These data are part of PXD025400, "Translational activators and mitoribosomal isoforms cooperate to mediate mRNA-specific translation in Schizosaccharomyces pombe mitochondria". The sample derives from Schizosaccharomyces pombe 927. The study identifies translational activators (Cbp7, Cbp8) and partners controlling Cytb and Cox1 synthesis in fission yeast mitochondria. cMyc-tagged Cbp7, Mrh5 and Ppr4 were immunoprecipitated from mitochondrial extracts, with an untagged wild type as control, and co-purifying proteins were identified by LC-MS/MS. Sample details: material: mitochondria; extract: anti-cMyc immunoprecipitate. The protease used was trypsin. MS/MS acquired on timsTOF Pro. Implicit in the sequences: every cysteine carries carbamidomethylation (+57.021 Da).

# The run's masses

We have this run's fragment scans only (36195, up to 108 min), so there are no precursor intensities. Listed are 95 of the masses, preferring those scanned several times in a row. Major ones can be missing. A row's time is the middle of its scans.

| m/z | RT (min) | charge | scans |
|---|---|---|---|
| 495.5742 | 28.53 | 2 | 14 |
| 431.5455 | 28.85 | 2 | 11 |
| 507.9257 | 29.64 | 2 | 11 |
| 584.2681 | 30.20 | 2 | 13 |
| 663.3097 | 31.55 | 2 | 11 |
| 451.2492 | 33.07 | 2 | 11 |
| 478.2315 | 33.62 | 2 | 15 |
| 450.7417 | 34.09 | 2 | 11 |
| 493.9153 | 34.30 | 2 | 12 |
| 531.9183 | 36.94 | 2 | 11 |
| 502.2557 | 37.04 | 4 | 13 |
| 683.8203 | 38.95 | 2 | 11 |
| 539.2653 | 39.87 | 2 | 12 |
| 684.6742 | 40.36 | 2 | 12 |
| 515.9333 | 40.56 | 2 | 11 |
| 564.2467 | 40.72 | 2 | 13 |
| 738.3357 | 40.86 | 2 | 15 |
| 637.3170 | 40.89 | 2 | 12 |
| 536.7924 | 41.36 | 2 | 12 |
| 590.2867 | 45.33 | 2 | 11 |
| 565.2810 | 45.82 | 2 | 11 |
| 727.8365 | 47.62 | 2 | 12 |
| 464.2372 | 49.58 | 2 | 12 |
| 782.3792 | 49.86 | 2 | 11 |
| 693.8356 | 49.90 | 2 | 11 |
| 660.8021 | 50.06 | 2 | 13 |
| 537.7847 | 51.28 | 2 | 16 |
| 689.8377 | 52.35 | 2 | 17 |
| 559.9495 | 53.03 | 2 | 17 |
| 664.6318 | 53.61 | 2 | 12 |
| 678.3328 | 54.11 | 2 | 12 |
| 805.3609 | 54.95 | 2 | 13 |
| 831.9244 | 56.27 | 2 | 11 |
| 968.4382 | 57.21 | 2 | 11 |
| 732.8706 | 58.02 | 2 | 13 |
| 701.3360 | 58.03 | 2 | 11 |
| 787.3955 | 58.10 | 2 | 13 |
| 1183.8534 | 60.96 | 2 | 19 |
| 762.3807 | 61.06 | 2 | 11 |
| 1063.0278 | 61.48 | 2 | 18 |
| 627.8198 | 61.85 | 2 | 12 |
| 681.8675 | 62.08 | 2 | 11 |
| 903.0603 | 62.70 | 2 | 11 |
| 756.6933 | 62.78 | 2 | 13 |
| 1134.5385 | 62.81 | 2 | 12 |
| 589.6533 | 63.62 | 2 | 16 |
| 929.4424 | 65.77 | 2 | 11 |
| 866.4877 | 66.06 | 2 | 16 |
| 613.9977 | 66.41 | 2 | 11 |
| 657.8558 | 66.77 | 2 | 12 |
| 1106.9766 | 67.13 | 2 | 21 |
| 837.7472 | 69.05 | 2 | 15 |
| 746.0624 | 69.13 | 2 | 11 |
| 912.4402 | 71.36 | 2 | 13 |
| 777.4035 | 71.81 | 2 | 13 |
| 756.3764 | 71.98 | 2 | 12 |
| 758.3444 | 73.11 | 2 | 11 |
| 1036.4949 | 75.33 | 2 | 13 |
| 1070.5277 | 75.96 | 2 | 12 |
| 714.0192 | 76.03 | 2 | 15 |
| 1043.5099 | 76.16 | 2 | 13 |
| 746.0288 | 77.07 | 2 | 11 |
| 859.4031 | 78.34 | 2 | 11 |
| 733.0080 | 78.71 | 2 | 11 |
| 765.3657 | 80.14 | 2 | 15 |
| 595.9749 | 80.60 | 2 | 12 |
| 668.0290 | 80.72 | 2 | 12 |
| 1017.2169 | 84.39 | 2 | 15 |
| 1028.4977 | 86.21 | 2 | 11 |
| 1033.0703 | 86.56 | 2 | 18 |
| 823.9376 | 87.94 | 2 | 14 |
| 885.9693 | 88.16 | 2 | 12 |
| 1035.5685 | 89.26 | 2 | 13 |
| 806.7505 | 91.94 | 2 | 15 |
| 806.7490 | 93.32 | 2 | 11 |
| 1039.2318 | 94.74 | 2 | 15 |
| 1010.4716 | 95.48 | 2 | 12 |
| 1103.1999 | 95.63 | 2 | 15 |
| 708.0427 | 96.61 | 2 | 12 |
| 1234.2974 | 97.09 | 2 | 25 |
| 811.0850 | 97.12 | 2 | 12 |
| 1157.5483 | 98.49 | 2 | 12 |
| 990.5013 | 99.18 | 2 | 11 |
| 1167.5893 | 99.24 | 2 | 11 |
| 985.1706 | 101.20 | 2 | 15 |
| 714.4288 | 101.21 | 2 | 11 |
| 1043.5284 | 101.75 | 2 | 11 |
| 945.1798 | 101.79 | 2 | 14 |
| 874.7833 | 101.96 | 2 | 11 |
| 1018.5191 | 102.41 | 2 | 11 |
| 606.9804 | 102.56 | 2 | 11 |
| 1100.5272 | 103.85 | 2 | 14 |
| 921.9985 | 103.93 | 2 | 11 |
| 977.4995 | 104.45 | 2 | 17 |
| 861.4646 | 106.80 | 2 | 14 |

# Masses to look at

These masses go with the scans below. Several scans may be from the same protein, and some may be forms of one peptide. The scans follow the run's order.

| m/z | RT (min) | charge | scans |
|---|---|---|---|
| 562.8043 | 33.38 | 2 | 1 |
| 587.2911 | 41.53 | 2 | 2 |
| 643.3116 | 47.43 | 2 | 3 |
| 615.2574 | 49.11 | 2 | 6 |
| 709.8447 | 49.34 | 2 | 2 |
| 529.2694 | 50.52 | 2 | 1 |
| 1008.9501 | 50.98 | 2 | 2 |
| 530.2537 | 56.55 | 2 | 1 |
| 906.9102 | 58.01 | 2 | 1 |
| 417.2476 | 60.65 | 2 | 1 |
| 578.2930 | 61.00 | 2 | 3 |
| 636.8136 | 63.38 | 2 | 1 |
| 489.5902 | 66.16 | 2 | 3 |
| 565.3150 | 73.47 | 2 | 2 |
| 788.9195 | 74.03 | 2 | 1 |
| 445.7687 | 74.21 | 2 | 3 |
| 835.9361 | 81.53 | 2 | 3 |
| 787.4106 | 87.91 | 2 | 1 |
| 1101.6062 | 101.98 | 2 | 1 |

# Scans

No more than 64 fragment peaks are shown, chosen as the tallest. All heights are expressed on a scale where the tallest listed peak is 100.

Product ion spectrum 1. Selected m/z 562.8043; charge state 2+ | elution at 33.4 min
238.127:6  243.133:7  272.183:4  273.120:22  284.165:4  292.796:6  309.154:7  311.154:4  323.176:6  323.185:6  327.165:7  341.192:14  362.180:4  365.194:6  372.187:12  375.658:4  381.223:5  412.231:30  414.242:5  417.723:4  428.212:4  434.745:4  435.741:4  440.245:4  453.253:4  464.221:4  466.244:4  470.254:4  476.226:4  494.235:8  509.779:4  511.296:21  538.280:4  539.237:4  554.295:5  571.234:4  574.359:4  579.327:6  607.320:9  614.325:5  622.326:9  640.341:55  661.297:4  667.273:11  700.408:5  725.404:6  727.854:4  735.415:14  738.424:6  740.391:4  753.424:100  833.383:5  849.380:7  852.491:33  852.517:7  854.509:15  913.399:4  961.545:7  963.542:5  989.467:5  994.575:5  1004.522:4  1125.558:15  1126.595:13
Putative peptide: SGQVLEVAGHK - 99%
From: V-type proton ATPase subunit B (vma2, P31411)
Fragment annotation:
243.133 → int. LE
273.120 → b3+
323.185 → y3-H2O+
341.192 → y3+
365.194 → int. VAGH
372.187 → b4+
412.231 → y4+
511.296 → y5+
554.295 → prec-NH3++
622.326 → y6-H2O+
640.341 → y6+
735.415 → y7-H2O+
753.424 → y7+
852.491 → y8+

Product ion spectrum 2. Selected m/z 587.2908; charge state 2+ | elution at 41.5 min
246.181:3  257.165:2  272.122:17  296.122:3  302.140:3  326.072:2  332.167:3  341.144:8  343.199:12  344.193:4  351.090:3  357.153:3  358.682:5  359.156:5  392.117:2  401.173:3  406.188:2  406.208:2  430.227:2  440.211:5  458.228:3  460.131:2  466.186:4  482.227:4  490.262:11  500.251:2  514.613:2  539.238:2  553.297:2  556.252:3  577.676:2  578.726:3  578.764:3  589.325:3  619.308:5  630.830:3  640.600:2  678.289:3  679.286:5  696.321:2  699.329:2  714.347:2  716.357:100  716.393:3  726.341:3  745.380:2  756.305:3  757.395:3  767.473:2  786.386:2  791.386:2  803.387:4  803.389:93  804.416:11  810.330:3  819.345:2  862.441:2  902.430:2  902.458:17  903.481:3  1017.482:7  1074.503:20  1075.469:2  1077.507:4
Putative peptide: VGDVSPESVER - 99%
From: CRAL-TRIO domain-containing protein C3H8.02 (SPAC3H8.02, Q10138)
Fragment annotation:
272.122 → b3+
358.682 → y6++
359.156 → int. GDVS
430.227 → a5+
440.211 → b5-H2O+
458.228 → b5+
490.262 → y4+
619.308 → y5+
699.329 → y6-NH3+
716.357 → y6+
803.389 → y7+
902.458 → y8+
1017.482 → y9+
1074.503 → y10+

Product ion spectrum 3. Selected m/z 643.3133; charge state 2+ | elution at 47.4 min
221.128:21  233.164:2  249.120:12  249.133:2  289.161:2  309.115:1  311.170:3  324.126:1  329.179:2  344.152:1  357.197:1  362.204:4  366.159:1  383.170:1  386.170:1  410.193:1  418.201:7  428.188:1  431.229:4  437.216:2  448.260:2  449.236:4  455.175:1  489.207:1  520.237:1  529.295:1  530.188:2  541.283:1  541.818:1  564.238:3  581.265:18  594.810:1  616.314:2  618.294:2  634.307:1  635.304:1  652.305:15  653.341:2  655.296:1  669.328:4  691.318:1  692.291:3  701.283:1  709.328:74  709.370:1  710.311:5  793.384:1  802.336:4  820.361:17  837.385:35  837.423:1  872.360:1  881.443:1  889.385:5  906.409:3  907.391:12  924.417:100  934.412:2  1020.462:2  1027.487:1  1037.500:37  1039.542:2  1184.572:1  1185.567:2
Putative peptide: TFISQGAYENR - 99%
From: V-type proton ATPase subunit B (vma2, P31411)
Fragment annotation:
221.128 → a2+
249.120 → b2+
289.161 → y2+
311.170 → int. ISQ-H2O
329.179 → int. ISQ
344.152 → int. SQGA
362.204 → b3+
410.193 → y7-H2O++
418.201 → y3+
431.229 → b4-H2O+
449.236 → b4+
564.238 → y4-NH3+
581.265 → y4+
616.314 → b6-H2O+
634.307 → b6+
652.305 → y5+
691.318 → y6-H2O+
692.291 → y6-NH3+
709.328 → y6+
820.361 → y7-NH3+
837.385 → y7+
906.409 → y8-H2O+
907.391 → y8-NH3+
924.417 → y8+
1020.462 → y9-NH3+
1037.500 → y9+
1184.572 → y10+

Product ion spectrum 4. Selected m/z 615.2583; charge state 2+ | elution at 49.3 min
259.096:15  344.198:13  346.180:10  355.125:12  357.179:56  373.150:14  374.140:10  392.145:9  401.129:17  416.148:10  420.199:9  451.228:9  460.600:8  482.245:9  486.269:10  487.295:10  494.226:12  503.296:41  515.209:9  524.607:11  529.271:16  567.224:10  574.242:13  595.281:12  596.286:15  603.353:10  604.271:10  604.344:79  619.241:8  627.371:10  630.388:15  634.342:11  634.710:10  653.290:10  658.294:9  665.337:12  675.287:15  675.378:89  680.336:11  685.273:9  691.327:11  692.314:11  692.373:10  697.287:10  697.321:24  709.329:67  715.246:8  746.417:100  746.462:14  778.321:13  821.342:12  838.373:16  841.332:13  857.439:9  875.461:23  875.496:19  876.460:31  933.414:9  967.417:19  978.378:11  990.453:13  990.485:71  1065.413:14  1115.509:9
Putative peptide: DFEENGSFER - 90%
From: V-type proton ATPase subunit B (vma2, P31411)
Fragment annotation:
374.140 → b3-H2O+
392.145 → b3+
451.228 → y3+
595.281 → y5+
691.327 → y6-H2O+
709.329 → y6+
821.342 → y7-NH3+
838.373 → y7+
967.417 → y8+

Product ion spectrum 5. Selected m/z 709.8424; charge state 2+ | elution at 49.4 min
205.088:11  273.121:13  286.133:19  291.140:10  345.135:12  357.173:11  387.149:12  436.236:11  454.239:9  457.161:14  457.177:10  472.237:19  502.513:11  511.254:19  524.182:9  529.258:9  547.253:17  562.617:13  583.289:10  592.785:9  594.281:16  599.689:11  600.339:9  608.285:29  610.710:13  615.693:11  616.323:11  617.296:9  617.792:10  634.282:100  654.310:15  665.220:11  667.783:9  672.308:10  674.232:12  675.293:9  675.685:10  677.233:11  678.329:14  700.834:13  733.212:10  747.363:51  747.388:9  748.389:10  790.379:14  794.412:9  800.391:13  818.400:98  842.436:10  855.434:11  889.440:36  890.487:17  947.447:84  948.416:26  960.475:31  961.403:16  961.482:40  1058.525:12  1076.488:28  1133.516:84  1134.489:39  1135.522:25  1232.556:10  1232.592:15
Putative peptide: SVVGEEALSQEDR - 99%
From: V-type proton ATPase subunit B (vma2, P31411)
Fragment annotation:
273.121 → y2-NH3+
387.149 → int. GEEA
454.239 → b5-H2O+
472.237 → b5+
547.253 → y4+
608.285 → y11-NH3++
634.282 → y5+
654.310 → b7-H2O+
672.308 → b7+
700.834 → prec-H2O++
747.363 → y6+
800.391 → y7-H2O+
818.400 → y7+
947.447 → y8+
1076.488 → y9+
1133.516 → y10+
1232.592 → y11+

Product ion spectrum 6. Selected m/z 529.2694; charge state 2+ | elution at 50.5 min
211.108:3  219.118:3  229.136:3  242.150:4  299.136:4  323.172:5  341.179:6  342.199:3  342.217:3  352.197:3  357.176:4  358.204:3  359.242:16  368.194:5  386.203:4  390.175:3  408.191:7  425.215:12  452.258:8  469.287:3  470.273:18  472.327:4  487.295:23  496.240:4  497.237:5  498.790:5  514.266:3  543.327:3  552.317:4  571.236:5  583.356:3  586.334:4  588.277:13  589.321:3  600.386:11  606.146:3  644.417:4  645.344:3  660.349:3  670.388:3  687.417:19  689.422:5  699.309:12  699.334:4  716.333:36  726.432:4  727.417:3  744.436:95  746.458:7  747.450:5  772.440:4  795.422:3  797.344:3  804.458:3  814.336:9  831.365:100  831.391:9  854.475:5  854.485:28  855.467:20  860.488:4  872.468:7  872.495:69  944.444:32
Putative peptide: ILDQYYSR - 99%
From: V-type proton ATPase subunit B (vma2, P31411)
Fragment annotation:
342.199 → b3+
357.176 → int. LDQ
408.191 → y3-NH3+
425.215 → y3+
452.258 → b4-H2O+
588.277 → y4+
699.309 → y5-NH3+
716.333 → y5+
814.336 → y6-NH3+
831.365 → y6+
944.444 → y7+
Likely interfering peptide: AIQGSIQLAR/2 at m/z 528.81, with y3+ 359.242, y4+ 487.295, y5+ 600.386, y6+ 687.417, y7+ 744.436, y8+ 872.495

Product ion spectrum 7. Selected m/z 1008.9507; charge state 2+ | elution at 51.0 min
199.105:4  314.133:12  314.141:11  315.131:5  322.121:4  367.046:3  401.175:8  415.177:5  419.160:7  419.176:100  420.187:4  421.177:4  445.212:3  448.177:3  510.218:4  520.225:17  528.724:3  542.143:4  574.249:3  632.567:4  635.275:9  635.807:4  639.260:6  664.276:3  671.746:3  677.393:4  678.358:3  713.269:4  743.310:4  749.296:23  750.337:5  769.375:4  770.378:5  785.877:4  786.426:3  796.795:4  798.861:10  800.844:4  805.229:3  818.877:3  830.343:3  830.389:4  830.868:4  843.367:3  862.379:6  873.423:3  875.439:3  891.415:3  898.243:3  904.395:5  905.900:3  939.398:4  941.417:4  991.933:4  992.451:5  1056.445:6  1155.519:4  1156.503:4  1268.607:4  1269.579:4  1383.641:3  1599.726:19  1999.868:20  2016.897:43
Putative peptide: SSAYTESSKDVIDNTPESS - 99%
From: V-type proton ATPase subunit B (vma2, P31411)
Fragment annotation:
199.105 → int. TP
314.133 → int. PES
322.121 → y3+
419.176 → y4+
510.218 → b5+
520.225 → y5+
528.724 → b10++
639.260 → b6+
749.296 → y7+
862.379 → y8+
904.395 → b17-NH3++
941.417 → b9+
1056.445 → b10+
1155.519 → b11+
1268.607 → b12+
1383.641 → b13+

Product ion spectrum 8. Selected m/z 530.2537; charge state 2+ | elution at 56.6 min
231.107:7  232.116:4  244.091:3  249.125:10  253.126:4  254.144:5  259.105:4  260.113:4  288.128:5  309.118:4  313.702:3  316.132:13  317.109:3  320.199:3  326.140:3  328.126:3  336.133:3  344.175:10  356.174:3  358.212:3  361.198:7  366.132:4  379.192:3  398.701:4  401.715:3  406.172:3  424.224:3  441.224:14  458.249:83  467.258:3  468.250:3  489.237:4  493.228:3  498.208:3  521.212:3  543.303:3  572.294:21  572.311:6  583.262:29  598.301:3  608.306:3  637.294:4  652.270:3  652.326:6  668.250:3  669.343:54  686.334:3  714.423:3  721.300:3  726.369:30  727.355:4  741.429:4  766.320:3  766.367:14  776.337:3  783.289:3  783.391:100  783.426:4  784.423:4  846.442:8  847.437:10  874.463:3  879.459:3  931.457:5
Putative peptide: EFGGPNPWR - 99%
From: CRAL-TRIO domain-containing protein C3H8.02 (SPAC3H8.02, Q10138)
Fragment annotation:
249.125 → a2+
259.105 → b2-H2O+
316.132 → b3-H2O+
344.175 → y2-NH3+
361.198 → y2+
441.224 → y3-NH3+
458.249 → y3+
572.294 → y4+
652.326 → y5-NH3+
669.343 → y5+
726.369 → y6+
766.367 → y7-NH3+
783.391 → y7+

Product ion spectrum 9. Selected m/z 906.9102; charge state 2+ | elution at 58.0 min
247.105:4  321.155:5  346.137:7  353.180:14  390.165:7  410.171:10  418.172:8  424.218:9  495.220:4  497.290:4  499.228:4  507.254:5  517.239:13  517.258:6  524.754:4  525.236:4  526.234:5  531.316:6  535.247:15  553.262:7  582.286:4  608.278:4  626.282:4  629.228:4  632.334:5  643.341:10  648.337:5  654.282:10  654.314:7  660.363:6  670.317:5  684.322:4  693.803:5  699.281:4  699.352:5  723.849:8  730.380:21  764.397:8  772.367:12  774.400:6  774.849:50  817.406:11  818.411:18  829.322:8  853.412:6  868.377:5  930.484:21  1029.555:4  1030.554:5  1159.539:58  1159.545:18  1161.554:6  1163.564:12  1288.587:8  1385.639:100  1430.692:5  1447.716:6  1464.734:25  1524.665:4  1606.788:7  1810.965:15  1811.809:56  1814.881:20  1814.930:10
Putative peptide: YTYPEPCQNEAEALK - 99%
From: CRAL-TRIO domain-containing protein C3H8.02 (SPAC3H8.02, Q10138)
Fragment annotation:
247.105 → b2-H2O+
390.165 → int. YPE
410.171 → b3-H2O+
525.236 → b4+
531.316 → y5+
626.282 → a5+
643.341 → y6-NH3+
654.282 → b5+
660.363 → y6+
684.322 → y12-H2O++
774.400 → y7+
774.849 → y13++
1159.539 → y10+
1288.587 → y11+
1385.639 → y12+

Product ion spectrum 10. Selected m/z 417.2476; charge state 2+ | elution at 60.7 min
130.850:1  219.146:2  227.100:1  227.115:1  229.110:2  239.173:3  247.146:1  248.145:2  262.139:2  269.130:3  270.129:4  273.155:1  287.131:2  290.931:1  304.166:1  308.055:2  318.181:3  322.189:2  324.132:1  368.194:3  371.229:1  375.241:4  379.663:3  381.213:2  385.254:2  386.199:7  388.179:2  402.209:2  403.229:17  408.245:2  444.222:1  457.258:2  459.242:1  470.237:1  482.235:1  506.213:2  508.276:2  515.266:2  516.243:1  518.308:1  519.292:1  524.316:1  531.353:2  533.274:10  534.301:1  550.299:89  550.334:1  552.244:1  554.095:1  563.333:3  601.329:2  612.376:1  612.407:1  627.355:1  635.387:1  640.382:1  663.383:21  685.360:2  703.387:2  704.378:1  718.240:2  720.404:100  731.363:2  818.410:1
Putative peptide: LGIFVER - 99%
From: Protein svp26 (svp26, Q1MTR8)
Fragment annotation:
247.146 → int. FV
318.181 → int. GIF
386.199 → y3-NH3+
403.229 → y3+
408.245 → prec-H2O++
533.274 → y4-NH3+
550.299 → y4+
663.383 → y5+
720.404 → y6+

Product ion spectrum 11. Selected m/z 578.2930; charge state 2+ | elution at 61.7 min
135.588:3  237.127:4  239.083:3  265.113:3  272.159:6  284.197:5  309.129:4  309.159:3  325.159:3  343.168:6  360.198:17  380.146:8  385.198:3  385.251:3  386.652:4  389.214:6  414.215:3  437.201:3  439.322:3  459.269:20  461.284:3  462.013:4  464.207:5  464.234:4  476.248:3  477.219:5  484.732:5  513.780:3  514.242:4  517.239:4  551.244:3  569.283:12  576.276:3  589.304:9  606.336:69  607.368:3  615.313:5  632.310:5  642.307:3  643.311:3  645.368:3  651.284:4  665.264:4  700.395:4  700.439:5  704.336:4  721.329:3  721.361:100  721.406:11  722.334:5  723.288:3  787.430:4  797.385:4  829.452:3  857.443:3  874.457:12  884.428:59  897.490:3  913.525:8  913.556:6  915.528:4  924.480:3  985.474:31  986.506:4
Putative peptide: GLTYDFVGQR - 99%
From: Protein svp26 (svp26, Q1MTR8)
Fragment annotation:
272.159 → b3+
343.168 → y3-NH3+
360.198 → y3+
380.146 → int. TYD
459.269 → y4+
484.732 → y8-NH3++
569.283 → prec-H2O++
589.304 → y5-NH3+
606.336 → y5+
704.336 → y6-NH3+
721.361 → y6+
884.428 → y7+
985.474 → y8+

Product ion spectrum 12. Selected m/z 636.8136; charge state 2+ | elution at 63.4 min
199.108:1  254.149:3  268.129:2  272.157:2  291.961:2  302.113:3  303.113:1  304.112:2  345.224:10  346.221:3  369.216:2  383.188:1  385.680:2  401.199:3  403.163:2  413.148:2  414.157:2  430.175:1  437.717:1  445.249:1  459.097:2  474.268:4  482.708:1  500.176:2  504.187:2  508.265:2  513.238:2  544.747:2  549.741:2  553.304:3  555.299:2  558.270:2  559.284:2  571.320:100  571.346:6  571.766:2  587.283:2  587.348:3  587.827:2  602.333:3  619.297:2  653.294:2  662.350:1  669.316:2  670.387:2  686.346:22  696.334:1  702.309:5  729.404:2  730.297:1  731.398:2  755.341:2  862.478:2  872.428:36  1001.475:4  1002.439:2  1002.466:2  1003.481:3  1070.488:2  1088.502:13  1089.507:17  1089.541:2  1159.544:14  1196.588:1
Putative peptide: IASEWDPEGLR - 99%
From: CRAL-TRIO domain-containing protein C3H8.02 (SPAC3H8.02, Q10138)
Fragment annotation:
254.149 → b3-H2O+
272.157 → b3+
302.113 → int. WD
345.224 → y3+
383.188 → b4-H2O+
401.199 → b4+
403.163 → int. SEW
474.268 → y4+
553.304 → y5-H2O+
559.284 → a5+
571.320 → y5+
571.766 → y10-NH3++
587.283 → b5+
669.316 → y6-NH3+
686.346 → y6+
702.309 → b6+
872.428 → y7+
1001.475 → y8+
1070.488 → y9-H2O+
1088.502 → y9+
1089.507 → y9+ isotope
1159.544 → y10+

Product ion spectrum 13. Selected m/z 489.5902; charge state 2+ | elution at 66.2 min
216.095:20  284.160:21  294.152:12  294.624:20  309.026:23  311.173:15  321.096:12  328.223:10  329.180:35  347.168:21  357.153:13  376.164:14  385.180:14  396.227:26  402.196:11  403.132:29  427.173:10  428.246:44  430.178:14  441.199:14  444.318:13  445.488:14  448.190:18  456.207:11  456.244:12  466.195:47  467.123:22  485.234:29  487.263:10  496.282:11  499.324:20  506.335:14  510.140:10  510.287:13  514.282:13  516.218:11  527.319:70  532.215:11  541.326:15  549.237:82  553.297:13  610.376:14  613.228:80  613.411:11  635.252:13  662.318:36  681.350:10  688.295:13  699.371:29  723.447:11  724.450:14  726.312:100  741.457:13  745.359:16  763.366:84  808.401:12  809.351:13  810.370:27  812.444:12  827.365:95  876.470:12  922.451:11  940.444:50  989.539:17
Putative peptide: unidentified

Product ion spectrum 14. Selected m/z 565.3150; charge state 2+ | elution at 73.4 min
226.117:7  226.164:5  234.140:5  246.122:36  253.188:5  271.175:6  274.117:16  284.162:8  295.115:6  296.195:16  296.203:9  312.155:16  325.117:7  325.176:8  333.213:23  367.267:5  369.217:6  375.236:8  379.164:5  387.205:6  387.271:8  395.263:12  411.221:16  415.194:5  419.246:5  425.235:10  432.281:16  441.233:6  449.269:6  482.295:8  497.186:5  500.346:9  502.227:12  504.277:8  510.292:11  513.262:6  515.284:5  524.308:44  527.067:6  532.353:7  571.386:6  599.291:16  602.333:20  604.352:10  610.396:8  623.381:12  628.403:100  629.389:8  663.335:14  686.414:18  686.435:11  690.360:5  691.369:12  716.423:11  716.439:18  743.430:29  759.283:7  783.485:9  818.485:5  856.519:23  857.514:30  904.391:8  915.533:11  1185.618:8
Putative peptide: SWLDPVVVSK - 99%
From: CRAL-TRIO domain-containing protein C3H8.02 (SPAC3H8.02, Q10138)
Fragment annotation:
246.122 → a2+
274.117 → b2+
296.195 → int. PVV
312.155 → int. DPV
333.213 → y3+
387.205 → b3+
395.263 → int. PVVV
411.221 → int. DPVV
432.281 → y4+
482.295 → int. PVVVS
502.227 → b4+
599.291 → b5+
610.396 → y6-H2O+
628.403 → y6+
743.430 → y7+
856.519 → y8+

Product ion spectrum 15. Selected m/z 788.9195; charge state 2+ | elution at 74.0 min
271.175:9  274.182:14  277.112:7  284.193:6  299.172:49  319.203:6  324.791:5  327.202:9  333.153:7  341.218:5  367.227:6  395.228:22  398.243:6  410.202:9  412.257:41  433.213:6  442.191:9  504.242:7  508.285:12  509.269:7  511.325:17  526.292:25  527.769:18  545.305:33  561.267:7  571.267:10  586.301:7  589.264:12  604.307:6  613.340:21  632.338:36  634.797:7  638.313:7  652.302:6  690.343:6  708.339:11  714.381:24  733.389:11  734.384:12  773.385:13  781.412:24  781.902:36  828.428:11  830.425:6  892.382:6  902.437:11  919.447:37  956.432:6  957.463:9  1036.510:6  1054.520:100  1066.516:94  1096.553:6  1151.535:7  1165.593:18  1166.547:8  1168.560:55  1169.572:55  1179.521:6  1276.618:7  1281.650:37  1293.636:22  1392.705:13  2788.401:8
Putative peptide: AIVQVFEGTSGVDVR - 99%
From: V-type proton ATPase subunit B (vma2, P31411)
Fragment annotation:
274.182 → y2+
284.193 → b3+
327.202 → int. VQV
341.218 → int. IVQ
395.228 → b4-NH3+
412.257 → b4+
504.242 → int. QVFE
511.325 → b5+
545.305 → y5+
632.338 → y6+
638.313 → y12-H2O++
733.389 → y7+
773.385 → y8-NH3+
902.437 → y9-NH3+
919.447 → y9+
1066.516 → y10+
1165.593 → y11+
1276.618 → y12-NH3+
1293.636 → y12+
1392.705 → y13+

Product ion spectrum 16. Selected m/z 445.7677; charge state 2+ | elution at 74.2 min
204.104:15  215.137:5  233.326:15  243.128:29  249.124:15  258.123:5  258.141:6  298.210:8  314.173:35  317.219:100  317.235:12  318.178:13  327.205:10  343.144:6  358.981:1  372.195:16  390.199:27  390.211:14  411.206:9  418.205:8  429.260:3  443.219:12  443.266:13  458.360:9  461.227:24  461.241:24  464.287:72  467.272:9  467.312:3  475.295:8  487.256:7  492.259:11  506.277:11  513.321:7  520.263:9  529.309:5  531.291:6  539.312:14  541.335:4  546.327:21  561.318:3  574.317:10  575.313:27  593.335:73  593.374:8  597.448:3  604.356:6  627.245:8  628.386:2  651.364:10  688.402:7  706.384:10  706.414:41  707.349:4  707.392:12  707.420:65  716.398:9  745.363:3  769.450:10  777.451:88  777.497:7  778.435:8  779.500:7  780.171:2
Putative peptide: LALEFLGK - 99%
From: V-type proton ATPase subunit B (vma2, P31411)
Fragment annotation:
298.210 → b3+
314.173 → int. ALE
317.219 → y3+
390.199 → int. LEF
461.241 → int. ALEF
464.287 → y4+
575.313 → y5-H2O+
593.335 → y5+
688.402 → y6-H2O+
706.414 → y6+
777.451 → y7+

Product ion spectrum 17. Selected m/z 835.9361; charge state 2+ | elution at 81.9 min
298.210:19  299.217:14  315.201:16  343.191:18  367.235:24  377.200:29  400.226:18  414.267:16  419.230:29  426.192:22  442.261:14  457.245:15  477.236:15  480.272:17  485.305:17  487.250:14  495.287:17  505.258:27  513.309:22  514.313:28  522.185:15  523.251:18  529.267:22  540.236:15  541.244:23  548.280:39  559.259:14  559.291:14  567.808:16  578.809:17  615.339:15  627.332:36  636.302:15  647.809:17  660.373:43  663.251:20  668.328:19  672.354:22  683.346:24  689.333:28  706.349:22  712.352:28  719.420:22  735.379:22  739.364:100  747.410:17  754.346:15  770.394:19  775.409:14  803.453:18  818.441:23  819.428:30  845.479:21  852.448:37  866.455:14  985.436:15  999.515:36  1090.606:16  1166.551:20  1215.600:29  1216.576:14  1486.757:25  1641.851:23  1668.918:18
Putative peptide: LALSASEFLAYQTEK - 99%
From: V-type proton ATPase subunit B (vma2, P31411)
Fragment annotation:
298.210 → b3+
367.235 → b4-H2O+
377.200 → y3+
477.236 → int. SEFL
487.250 → y4-H2O+
505.258 → y4+
668.328 → y5+
672.354 → b7+
739.364 → y6+
770.394 → y14-H2O++
819.428 → b8+
852.448 → y7+
999.515 → y8+
1215.600 → y10+
1486.757 → y13+

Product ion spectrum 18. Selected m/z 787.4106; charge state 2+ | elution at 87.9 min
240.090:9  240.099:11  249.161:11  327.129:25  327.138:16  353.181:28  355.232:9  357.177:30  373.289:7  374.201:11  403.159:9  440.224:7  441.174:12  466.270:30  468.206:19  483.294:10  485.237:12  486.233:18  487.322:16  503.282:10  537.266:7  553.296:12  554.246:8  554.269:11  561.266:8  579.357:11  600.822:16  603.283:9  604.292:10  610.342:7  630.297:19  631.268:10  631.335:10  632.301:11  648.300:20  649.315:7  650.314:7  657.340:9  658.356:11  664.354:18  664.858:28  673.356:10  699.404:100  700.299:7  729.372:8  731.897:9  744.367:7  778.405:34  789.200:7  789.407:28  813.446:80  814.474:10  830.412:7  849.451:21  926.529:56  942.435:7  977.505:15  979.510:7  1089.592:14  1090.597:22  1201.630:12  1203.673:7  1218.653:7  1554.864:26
Putative peptide: DLQQYINPDNILK - 99%
From: CRAL-TRIO domain-containing protein C3H8.02 (SPAC3H8.02, Q10138)
Fragment annotation:
327.129 → int. NPD
357.177 → b3+
441.174 → int. NPDN
468.206 → b4-NH3+
485.237 → b4+
487.322 → y4+
553.296 → int. PDNIL
600.822 → y10-NH3++
631.268 → b5-NH3+
648.300 → b5+
664.354 → y11-H2O++
664.858 → y11-H2O++ isotope
673.356 → y11++
699.404 → y6+
778.405 → prec-H2O++
813.446 → y7+
926.529 → y8+
1089.592 → y9+
Likely interfering peptide: QLQLLQAFQAGDIK/2 at m/z 786.94, with b4+ 483.294, y5+ 503.282, y8+ 849.451, y9+ 977.505, y11+ 1203.673

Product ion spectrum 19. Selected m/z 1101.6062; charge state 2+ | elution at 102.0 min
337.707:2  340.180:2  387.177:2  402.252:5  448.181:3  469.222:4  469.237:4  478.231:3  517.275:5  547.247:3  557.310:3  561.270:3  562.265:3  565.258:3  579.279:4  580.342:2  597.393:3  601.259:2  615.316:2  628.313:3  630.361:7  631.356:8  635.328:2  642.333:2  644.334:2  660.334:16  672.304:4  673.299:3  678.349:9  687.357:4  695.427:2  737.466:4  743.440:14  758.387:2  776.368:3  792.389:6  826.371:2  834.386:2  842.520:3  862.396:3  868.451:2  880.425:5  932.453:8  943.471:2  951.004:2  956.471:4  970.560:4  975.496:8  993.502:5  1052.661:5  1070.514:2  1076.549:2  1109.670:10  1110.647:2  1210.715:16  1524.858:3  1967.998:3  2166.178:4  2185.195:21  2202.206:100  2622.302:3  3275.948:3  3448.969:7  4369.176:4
Putative peptide: LSYNTVNSITGPLVILDNIR - 99%
From: V-type proton ATPase subunit B (vma2, P31411)
Fragment annotation:
402.252 → y3+
478.231 → b4+
517.275 → y4+
561.270 → b5-H2O+
579.279 → b5+
630.361 → y5+
660.334 → b6-H2O+
678.349 → b6+
743.440 → y6+
792.389 → b7+
842.520 → y7+
862.396 → b8-NH3+
975.496 → b9-NH3+
1052.661 → y9+
1109.670 → y10+
1210.715 → y11+
1524.858 → y14+

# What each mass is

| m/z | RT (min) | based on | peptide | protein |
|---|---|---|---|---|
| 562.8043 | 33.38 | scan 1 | SGQVLEVAGHK | vma2 |
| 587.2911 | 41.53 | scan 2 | VGDVSPESVER | SPAC3H8.02 |
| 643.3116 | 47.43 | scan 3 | TFISQGAYENR | vma2 |
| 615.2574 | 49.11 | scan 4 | DFEENGSFER | vma2 |
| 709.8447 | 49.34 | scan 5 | SVVGEEALSQEDR | vma2 |
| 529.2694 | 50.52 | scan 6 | ILDQYYSR | vma2 |
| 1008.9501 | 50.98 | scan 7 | SSAYTESSKDVIDNTPESS | vma2 |
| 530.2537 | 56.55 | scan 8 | EFGGPNPWR | SPAC3H8.02 |
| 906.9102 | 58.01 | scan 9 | YTYPEPCQNEAEALK | SPAC3H8.02 |
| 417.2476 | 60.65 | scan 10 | LGIFVER | svp26 |
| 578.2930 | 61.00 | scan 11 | GLTYDFVGQR | svp26 |
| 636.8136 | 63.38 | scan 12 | IASEWDPEGLR | SPAC3H8.02 |
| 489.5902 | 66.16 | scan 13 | unknown | - |
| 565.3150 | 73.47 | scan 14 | SWLDPVVVSK | SPAC3H8.02 |
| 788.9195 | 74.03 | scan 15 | AIVQVFEGTSGVDVR | vma2 |
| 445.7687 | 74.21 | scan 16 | LALEFLGK | vma2 |
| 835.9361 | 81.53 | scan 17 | LALSASEFLAYQTEK | vma2 |
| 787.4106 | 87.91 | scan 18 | DLQQYINPDNILK | SPAC3H8.02 |
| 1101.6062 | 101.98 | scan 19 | LSYNTVNSITGPLVILDNIR | vma2 |

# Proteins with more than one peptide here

- Scans 1, 3, 4, 5, 6, 7, 15, 16, 17 and 19: 10 peptides of V-type proton ATPase subunit B (vma2, P31411). These scans cover residues 22-41, 60-85, 225-234, 255-269, 415-435, 439-449 and 477-503 of its 503 residues.
- Scans 2, 8, 9, 12, 14 and 18: 6 peptides of CRAL-TRIO domain-containing protein C3H8.02 (SPAC3H8.02, Q10138). These scans cover residues 101-111, 205-215, 290-299 and 308-344 of its 444 residues.
- Scans 10 and 11: 2 peptides of Protein svp26 (svp26, Q1MTR8). These scans cover residues 126-135 and 205-211 of its 227 residues.